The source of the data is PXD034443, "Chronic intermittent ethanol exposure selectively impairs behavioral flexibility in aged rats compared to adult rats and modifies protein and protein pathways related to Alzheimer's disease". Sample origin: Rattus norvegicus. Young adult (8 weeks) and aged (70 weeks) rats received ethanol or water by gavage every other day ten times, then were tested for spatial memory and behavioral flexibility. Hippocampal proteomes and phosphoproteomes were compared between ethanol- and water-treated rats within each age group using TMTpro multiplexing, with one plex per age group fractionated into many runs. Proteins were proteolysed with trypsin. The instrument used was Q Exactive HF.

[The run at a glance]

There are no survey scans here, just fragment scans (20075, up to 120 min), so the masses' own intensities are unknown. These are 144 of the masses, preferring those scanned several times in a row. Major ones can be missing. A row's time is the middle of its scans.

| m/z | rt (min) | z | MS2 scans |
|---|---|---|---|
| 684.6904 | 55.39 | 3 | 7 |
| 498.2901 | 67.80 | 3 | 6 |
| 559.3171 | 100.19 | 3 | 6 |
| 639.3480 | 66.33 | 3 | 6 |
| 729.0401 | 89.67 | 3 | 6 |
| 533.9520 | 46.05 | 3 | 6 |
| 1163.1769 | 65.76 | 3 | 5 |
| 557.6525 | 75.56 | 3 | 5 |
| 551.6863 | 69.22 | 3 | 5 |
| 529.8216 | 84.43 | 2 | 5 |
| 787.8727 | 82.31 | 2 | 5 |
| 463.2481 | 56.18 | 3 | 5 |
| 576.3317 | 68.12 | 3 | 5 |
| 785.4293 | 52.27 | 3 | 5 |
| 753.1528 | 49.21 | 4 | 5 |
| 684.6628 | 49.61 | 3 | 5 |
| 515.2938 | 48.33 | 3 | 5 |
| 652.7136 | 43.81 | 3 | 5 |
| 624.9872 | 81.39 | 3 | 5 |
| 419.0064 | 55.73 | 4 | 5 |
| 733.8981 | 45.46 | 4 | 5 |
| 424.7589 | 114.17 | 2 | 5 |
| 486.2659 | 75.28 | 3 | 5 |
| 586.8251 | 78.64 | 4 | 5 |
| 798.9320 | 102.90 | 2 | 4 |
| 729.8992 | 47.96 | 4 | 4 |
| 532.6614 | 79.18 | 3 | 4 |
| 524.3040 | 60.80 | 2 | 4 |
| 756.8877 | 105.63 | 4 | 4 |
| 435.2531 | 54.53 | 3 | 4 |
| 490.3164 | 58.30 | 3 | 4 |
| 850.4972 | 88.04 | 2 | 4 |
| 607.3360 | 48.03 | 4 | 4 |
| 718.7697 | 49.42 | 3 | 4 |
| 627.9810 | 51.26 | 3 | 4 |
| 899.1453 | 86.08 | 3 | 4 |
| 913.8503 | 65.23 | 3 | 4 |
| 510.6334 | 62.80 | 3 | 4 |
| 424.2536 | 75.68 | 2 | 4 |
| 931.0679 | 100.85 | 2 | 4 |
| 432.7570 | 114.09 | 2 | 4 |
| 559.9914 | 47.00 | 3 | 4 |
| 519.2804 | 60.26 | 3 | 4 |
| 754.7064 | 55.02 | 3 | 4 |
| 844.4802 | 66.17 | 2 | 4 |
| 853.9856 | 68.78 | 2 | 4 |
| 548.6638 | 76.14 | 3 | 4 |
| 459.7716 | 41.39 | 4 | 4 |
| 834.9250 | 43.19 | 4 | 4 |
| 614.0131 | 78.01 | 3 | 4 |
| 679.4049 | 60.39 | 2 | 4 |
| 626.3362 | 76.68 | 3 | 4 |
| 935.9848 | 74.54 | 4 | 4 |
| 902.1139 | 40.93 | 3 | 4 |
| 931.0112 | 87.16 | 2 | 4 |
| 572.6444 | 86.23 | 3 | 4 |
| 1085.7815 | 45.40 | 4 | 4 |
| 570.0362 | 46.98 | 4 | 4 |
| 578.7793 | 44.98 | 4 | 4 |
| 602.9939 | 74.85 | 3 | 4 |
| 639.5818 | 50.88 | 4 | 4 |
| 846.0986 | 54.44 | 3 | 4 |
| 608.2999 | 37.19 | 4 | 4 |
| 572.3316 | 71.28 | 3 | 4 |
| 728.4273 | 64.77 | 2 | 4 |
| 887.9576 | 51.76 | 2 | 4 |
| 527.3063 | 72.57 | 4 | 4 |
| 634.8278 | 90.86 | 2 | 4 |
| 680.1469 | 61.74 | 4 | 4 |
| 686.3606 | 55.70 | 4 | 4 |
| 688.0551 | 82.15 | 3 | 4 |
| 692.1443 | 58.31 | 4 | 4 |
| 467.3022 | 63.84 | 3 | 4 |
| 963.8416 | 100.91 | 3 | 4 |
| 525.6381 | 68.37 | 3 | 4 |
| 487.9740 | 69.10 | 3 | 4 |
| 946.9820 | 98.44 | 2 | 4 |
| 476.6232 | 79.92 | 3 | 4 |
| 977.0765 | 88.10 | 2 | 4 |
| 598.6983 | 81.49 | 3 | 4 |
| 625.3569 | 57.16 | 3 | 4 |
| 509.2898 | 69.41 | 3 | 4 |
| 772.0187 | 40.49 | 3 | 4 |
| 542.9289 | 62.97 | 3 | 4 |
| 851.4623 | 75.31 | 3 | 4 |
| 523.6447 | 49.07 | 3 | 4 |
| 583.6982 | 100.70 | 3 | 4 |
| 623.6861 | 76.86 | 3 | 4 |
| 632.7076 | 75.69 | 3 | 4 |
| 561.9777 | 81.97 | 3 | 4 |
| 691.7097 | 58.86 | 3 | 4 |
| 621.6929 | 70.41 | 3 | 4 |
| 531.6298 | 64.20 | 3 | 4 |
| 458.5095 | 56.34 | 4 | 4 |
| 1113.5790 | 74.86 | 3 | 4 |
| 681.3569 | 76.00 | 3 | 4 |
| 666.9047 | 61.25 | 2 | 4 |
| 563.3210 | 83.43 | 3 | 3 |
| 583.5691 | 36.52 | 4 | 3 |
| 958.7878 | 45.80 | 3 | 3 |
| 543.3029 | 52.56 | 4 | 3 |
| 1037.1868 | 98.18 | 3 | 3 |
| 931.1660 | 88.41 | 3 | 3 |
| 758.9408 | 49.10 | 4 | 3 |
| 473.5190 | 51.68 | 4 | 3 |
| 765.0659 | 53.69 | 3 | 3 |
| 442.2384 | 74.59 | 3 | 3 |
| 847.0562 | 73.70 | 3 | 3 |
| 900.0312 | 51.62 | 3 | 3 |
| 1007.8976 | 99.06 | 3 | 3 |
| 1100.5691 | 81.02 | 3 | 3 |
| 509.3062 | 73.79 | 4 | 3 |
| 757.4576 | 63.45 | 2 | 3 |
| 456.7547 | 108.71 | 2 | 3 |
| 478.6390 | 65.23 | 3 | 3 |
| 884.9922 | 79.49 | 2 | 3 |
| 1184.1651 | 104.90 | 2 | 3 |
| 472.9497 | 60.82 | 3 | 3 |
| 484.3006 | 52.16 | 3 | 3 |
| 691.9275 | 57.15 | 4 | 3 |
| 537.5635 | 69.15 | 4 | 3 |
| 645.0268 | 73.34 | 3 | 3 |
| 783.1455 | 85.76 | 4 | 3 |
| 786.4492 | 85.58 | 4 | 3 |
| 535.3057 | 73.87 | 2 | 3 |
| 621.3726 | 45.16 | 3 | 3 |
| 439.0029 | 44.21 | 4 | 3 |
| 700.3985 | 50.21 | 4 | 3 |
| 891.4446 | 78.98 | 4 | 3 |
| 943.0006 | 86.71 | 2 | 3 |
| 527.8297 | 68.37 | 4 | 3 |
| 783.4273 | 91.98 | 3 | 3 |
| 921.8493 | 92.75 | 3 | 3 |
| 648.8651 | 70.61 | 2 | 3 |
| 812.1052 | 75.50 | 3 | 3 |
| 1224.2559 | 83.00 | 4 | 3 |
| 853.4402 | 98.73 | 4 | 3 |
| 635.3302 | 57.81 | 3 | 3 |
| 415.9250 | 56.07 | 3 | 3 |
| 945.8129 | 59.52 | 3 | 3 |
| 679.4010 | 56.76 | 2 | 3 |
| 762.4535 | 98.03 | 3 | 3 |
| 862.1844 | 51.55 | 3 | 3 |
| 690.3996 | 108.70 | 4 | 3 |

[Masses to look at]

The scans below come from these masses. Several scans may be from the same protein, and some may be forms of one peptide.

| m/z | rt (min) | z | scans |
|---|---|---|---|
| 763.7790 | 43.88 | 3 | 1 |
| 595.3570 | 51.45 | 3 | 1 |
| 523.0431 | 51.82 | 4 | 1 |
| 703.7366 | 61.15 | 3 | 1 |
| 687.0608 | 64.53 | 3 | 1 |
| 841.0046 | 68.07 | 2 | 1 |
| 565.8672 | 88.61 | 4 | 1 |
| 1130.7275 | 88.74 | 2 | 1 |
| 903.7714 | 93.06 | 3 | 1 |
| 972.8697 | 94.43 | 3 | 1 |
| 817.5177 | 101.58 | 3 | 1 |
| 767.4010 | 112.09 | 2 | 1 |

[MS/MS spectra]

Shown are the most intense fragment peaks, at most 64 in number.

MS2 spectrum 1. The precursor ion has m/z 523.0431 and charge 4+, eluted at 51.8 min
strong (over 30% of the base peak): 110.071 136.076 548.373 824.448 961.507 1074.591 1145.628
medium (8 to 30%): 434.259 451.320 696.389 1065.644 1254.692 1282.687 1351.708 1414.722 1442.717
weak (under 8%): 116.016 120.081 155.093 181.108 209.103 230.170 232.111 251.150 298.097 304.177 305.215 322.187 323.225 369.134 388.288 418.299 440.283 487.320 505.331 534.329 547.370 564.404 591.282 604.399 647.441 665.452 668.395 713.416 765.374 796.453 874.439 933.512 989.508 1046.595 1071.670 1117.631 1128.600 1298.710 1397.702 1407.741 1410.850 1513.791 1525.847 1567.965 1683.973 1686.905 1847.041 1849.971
Rank 1: (tmtpro)-EVYQHLAHC(cam)VPK(tmtpro)
Confidence: confident, 99%
Marked peaks:
110.071,imm. H
136.076,imm. Y
181.108,internal AH-CO
209.103,internal AH
251.150,internal HL
298.097,internal HC(cam)
305.215,tag ion
322.187,internal HLA
369.134,internal AHC(cam)
434.259,b1
451.320,y1
505.331,a2
548.373,y2
647.441,y3
668.395,a3
696.389,b3
796.453,a4
824.448,b4
933.512,a5
961.507,b5
1046.595,a6
1074.591,b6
1117.631,a7
1128.600,b7-NH3
1145.628,b7
1254.692,a8
1282.687,b8
1414.722,a9
1442.717,b9

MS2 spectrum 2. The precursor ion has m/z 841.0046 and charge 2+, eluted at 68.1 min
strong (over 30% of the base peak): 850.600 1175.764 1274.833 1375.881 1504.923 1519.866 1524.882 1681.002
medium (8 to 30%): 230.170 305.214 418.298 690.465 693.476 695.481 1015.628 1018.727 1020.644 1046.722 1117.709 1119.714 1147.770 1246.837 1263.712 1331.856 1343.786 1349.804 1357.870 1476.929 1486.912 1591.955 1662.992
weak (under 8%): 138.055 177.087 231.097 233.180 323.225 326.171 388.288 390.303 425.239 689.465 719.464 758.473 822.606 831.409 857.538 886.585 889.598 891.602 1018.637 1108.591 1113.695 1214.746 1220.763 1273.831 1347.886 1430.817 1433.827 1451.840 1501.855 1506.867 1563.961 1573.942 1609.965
Rank 1: (tmtpro)-IK(tmtpro)PVEVTESA
Confidence: confident, 99%
Marked peaks:
177.087,y2
231.097,internal TE
305.214,tag ion
326.171,internal PVE
390.303,a1
418.298,b1
425.239,internal PVEV
758.473,internal K(tmtpro)PVE
822.606,a2
831.409,y8
850.600,b2
1018.727,a4
1046.722,b4
1147.770,a5
1175.764,b5
1246.837,a6
1263.712,y9
1274.833,b6
1347.886,a7
1357.870,b7-H2O
1375.881,b7
1476.929,a8
1486.912,b8-H2O
1504.923,b8
1563.961,a9
1573.942,b9-H2O
1591.955,b9
1681.002,precursor

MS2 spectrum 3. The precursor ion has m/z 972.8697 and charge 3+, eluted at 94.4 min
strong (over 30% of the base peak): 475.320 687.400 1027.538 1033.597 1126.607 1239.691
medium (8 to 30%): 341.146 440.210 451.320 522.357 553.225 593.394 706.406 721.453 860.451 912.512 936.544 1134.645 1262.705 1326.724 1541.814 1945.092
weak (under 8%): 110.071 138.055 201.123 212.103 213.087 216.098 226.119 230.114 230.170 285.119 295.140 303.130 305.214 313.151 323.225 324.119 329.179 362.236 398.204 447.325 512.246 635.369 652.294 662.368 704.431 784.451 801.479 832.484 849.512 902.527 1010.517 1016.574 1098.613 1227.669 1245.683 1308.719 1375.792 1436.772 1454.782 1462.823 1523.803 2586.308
Rank 1: (tmtpro)-GLPDPQDVISQSLQTPSQQAAK(tmtpro)
Confidence: confident, 99%
Marked peaks:
201.123,internal IS
212.103,internal QT-H2O
213.087,internal PD
216.098,internal SQ
226.119,internal PQ
230.114,internal QT
285.119,internal SQS-H2O
295.140,internal PSQ-H2O
303.130,internal SQS
305.214,tag ion
313.151,internal PSQ
341.146,internal DPQ
362.236,b1
447.325,a2
451.320,y1
475.320,b2
512.246,internal PSQQA
522.357,y2
553.225,internal PDPQD
593.394,y3
652.294,internal PDPQDV
687.400,b4
704.431,y4-NH3
721.453,y4
784.451,b5
832.484,y5-NH3
849.512,y5
912.512,b6
936.544,y6
1010.517,b7-NH3
1016.574,y7-NH3
1027.538,b7
1033.597,y7
1098.613,a8
1126.607,b8
1134.645,y8
1239.691,b9
1245.683,y9-NH3
1262.705,y9
1308.719,b10-H2O
1326.724,b10
1375.792,y10
1436.772,b11-H2O
1454.782,b11
1462.823,y11
1523.803,b12-H2O
1541.814,b12

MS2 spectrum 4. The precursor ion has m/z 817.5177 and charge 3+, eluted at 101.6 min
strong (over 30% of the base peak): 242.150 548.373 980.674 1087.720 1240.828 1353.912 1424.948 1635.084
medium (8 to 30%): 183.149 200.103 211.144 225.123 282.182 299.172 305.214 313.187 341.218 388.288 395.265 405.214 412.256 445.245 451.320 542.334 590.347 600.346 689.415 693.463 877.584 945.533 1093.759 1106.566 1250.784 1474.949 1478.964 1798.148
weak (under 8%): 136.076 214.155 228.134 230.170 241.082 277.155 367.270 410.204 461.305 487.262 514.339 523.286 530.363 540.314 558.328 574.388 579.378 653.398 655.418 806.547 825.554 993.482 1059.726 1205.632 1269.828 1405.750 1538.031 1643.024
Rank 1: LQVAQLYPIAIFIK(tmtpro)PK(tmtpro)
Confidence: confident, 99%
Marked peaks:
136.076,imm. Y
183.149,internal PI-CO
200.103,internal AQ
211.144,internal PI
214.155,a2
225.123,b2-NH3
228.134,internal QV
242.150,b2
277.155,internal LY
282.182,internal PIA
299.172,internal QVA
305.214,tag ion
313.187,internal AQL
341.218,b3
395.265,internal PIAI
405.214,internal QLY
412.256,b4
445.245,internal YPIA
451.320,y1
523.286,b5-NH3
530.363,y2-H2O
540.314,b5
542.334,internal PIAIF
548.373,y2
653.398,b6
655.418,internal PIAIFI
693.463,internal FIK(tmtpro)
806.547,internal IFIK(tmtpro)
980.674,y3
1093.759,y4
1240.828,y5
1353.912,y6
1424.948,y7
1538.031,y8
1635.084,y9
1798.148,y10

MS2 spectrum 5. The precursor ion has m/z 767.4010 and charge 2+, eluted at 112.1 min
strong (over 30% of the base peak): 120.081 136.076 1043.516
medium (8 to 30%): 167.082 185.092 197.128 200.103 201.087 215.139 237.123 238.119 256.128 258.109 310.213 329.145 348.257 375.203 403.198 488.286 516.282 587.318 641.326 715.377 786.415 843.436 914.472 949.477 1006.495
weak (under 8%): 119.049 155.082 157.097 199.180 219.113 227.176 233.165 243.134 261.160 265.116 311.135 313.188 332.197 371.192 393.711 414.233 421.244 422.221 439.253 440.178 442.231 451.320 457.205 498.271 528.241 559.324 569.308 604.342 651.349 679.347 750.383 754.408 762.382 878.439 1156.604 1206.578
Rank 1: no confident match

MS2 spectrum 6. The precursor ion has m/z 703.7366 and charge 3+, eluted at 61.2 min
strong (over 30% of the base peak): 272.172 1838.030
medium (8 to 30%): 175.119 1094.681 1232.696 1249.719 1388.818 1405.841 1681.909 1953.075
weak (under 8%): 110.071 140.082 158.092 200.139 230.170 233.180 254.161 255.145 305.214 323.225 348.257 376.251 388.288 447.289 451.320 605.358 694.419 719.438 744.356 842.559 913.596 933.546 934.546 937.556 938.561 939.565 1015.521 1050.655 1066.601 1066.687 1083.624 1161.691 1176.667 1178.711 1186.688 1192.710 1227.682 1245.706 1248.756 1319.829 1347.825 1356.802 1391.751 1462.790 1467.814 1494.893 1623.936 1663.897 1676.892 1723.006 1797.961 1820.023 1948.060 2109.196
Rank 1: (tmtpro)-AAGTGK(tmtpro)PGVFEVDPR
Confidence: confident, 99%
Marked peaks:
158.092,y1-NH3
175.119,y1
254.161,y2-H2O
255.145,y2-NH3
272.172,y2
305.214,tag ion
348.257,a1
376.251,b1
447.289,b2
605.358,b4
1015.521,y9
1066.687,a6
1094.681,b6
1248.756,b8
1319.829,a9
1347.825,b9
1494.893,b10
1623.936,b11
1723.006,b12
1820.023,b13-H2O
1838.030,b13
2109.196,precursor

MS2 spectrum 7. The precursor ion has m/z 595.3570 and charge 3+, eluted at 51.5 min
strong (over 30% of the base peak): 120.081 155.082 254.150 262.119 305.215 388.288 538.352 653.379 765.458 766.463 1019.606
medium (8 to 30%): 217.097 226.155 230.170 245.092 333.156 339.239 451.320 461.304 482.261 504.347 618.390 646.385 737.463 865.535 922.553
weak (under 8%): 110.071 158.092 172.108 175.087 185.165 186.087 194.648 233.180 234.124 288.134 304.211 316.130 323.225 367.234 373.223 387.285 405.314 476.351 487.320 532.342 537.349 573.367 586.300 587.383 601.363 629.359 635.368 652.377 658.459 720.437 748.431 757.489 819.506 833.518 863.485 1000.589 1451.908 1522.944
Rank 1: FNAK(tmtpro)PGVIDSK(tmtpro)
Confidence: confident, 99%
Marked peaks:
120.081,imm. F
155.082,internal PG
158.092,internal NA-CO
186.087,internal NA
234.124,a2
245.092,b2-NH3
254.150,internal PGV
262.119,b2
305.215,tag ion
316.130,b3-NH3
333.156,b3
367.234,internal PGVI
451.320,y1
476.351,internal AK(tmtpro)-CO
482.261,internal PGVID
504.347,internal AK(tmtpro)
538.352,y2
587.383,internal K(tmtpro)PG
618.390,internal NAK(tmtpro)
635.368,y3-H2O
653.379,y3
737.463,a4
748.431,b4-NH3
765.458,b4
766.463,y4
865.535,y5
922.553,y6
1000.589,b7-H2O
1019.606,y7
1451.908,y8
1522.944,y9

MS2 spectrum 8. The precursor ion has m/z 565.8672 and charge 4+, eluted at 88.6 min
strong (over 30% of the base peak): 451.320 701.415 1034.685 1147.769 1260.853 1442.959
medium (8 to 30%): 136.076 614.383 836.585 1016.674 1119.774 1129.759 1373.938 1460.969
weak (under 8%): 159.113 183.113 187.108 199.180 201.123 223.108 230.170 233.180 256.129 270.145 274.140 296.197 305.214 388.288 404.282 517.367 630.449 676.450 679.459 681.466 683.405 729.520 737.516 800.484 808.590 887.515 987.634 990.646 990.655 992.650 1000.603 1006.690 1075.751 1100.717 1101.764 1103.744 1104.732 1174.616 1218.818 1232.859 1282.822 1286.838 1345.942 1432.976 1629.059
Rank 1: (tmtpro)-K(tmtpro)VPTIILSVSYK(tmtpro)
Confidence: confident, 99%
Marked peaks:
136.076,imm. Y
159.113,internal SV-CO
183.113,internal LS-H2O
187.108,internal SV
201.123,internal LS
256.129,internal SVS-H2O
274.140,internal SVS
305.214,tag ion
451.320,y1
614.383,y2
683.405,y3-H2O
701.415,y3
737.516,b1
800.484,y4
808.590,a2
836.585,b2
887.515,y5
1000.603,y6
1006.690,a4
1016.674,b4-H2O
1034.685,b4
1119.774,a5
1129.759,b5-H2O
1147.769,b5
1232.859,a6
1260.853,b6
1345.942,a7
1373.938,b7
1432.976,a8
1442.959,b8-H2O
1460.969,b8
1629.059,b10-H2O

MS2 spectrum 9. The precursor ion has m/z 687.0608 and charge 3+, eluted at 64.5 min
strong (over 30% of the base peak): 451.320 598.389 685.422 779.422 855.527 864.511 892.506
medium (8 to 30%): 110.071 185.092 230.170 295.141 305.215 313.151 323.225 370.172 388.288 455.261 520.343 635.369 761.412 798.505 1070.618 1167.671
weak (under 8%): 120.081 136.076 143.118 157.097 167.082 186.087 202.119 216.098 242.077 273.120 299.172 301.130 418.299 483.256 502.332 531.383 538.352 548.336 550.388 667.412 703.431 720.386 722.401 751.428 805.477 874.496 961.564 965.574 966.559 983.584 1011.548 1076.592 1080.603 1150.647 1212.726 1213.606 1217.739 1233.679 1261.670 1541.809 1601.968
Rank 1: SK(tmtpro)DSGLPSQGLSFK(tmtpro)
Confidence: confident, 99%
Marked peaks:
120.081,imm. F
157.097,internal PS-CO
167.082,internal PS-H2O
185.092,internal PS
186.087,internal QG
216.098,internal SQ
273.120,internal SQG
295.141,internal PSQ-H2O
299.172,internal QGL
305.215,tag ion
313.151,internal PSQ
370.172,internal PSQG
451.320,y1
483.256,internal PSQGL
502.332,b2-H2O
520.343,b2
548.336,internal K(tmtpro)D
598.389,y2
635.369,b3
667.412,y3-H2O
685.422,y3
722.401,b4
751.428,a5
761.412,b5-H2O
779.422,b5
798.505,y4
855.527,y5
864.511,a6
874.496,b6-H2O
892.506,b6
965.574,y6-H2O
966.559,y6-NH3
983.584,y6
1070.618,y7
1076.592,b8
1150.647,y8-NH3
1167.671,y8
1233.679,a10
1261.670,b10

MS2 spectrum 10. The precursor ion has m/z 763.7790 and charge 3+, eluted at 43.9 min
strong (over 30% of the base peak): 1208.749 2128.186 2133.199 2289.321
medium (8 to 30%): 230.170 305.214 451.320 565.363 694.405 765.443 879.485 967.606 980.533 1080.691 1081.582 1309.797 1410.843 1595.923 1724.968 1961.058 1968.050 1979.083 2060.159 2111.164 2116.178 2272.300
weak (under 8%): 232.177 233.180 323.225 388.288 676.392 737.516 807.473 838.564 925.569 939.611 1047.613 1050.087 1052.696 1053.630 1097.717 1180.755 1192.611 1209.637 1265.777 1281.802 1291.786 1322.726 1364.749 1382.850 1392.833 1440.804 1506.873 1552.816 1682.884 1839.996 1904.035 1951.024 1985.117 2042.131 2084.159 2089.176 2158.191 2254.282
Rank 1: (tmtpro)-K(tmtpro)TELQTTNAENK(tmtpro)
Confidence: confident, 99%
Marked peaks:
305.214,tag ion
451.320,y1
565.363,y2
676.392,y3-H2O
694.405,y3
737.516,b1
765.443,y4
838.564,b2
879.485,y5
939.611,a3
967.606,b3
980.533,y6
1052.696,a4
1080.691,b4
1081.582,y7
1180.755,a5
1192.611,y8-NH3
1208.749,b5
1209.637,y8
1281.802,a6
1291.786,b6-H2O
1309.797,b6
1322.726,y9
1382.850,a7
1392.833,b7-H2O
1410.843,b7
1506.873,b8-H2O
1552.816,y11
1595.923,b9
1724.968,b10
2289.321,precursor

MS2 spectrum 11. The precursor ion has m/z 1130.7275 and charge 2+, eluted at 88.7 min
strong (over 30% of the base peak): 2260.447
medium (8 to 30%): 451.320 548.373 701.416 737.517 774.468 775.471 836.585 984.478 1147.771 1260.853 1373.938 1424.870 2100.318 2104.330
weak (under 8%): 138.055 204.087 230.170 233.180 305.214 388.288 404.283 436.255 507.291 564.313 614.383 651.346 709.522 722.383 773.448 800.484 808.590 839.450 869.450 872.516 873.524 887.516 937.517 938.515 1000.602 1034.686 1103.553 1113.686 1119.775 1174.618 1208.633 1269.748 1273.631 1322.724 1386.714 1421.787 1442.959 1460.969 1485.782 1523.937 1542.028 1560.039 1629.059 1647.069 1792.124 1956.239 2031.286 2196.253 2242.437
The same neutral mass as scan 8, in a different charge state and at about the same time. Shared peaks include that scan's b7, b8, y1, y2, y3, y4, y5 and y6.
Rank 1: (tmtpro)-K(tmtpro)VPTIILSVSYK(tmtpro)
Confidence: confident, 99%
Marked peaks:
305.214,tag ion
451.320,y1
614.383,y2
701.416,y3
709.522,a1
737.517,b1
800.484,y4
808.590,a2
836.585,b2
887.516,y5
1000.602,y6
1034.686,b4
1113.686,y7
1119.775,a5
1147.771,b5
1260.853,b6
1373.938,b7
1424.870,y10
1442.959,b8-H2O
1460.969,b8
1523.937,y11
1542.028,b9-H2O
1560.039,b9
1629.059,b10-H2O
1647.069,b10
1792.124,b11-H2O
2260.447,precursor

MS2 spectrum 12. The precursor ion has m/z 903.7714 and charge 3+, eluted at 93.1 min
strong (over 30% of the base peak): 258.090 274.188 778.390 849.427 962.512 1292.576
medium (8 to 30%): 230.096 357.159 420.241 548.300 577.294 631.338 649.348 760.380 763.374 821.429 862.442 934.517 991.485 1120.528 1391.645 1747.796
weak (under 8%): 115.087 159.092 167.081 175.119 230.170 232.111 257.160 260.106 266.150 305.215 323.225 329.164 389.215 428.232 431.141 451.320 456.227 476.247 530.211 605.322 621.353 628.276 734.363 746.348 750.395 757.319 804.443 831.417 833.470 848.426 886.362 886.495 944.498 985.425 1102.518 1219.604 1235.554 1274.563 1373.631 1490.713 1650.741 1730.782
Rank 1: (tmtpro)-DQTEAIPC(cam)VVGDEEVWTSDVR
Confidence: confident, 99%
Marked peaks:
159.092,imm. W
175.119,y1
230.096,internal PC(cam)-CO
232.111,internal C(cam)V-CO
257.160,y2-NH3
258.090,internal PC(cam)
260.106,internal C(cam)V
274.188,y2
305.215,tag ion
357.159,internal PC(cam)V
389.215,y3
420.241,b1
431.141,internal GDEE
456.227,internal PC(cam)VV
476.247,y4
548.300,b2
577.294,y5
621.353,a3
628.276,internal PC(cam)VVGD
631.338,b3-H2O
649.348,b3
746.348,y6-NH3
750.395,a4
760.380,b4-H2O
763.374,y6
778.390,b4
821.429,a5
831.417,b5-H2O
849.427,b5
862.442,y7
934.517,a6
944.498,b6-H2O
962.512,b6
991.485,y8
1102.518,y9-H2O
1120.528,y9
1219.604,b8
1235.554,y10
1274.563,y11-H2O
1292.576,y11
1373.631,y12-H2O
1391.645,y12
1490.713,y13
1650.741,y14
1730.782,y15-NH3
1747.796,y15

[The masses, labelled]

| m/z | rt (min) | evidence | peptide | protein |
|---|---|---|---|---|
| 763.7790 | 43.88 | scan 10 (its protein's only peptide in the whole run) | (tmtpro)-K(tmtpro)TELQTTNAENK(tmtpro) | Slc4a1ap (rests on one peptide) |
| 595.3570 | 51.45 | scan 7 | FNAK(tmtpro)PGVIDSK(tmtpro) | Dlg2 |
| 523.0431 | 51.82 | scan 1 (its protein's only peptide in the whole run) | (tmtpro)-EVYQHLAHC(cam)VPK(tmtpro) | Ubr2 (rests on one peptide) |
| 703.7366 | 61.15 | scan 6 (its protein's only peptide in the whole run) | (tmtpro)-AAGTGK(tmtpro)PGVFEVDPR | Traf7 (rests on one peptide) |
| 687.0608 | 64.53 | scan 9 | SK(tmtpro)DSGLPSQGLSFK(tmtpro) | Dlg2 |
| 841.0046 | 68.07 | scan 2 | (tmtpro)-IK(tmtpro)PVEVTESA | Ogt |
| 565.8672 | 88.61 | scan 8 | (tmtpro)-K(tmtpro)VPTIILSVSYK(tmtpro) | Anks1b |
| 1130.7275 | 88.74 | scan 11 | (tmtpro)-K(tmtpro)VPTIILSVSYK(tmtpro) | Anks1b |
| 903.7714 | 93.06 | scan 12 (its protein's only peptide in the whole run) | (tmtpro)-DQTEAIPC(cam)VVGDEEVWTSDVR | Aldh4a1 (rests on one peptide) |
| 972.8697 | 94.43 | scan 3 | (tmtpro)-GLPDPQDVISQSLQTPSQQAAK(tmtpro) | Tenm3 |
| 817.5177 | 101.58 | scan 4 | LQVAQLYPIAIFIK(tmtpro)PK(tmtpro) | Dlg2 |
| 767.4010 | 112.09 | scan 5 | unlabelled | - |

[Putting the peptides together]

- Scans 4, 7 and 9: 3 peptides of Disks large homolog 2 (Dlg2, Q63622). These scans cover residues 550-563, 615-625 and 766-781 of its 852 residues.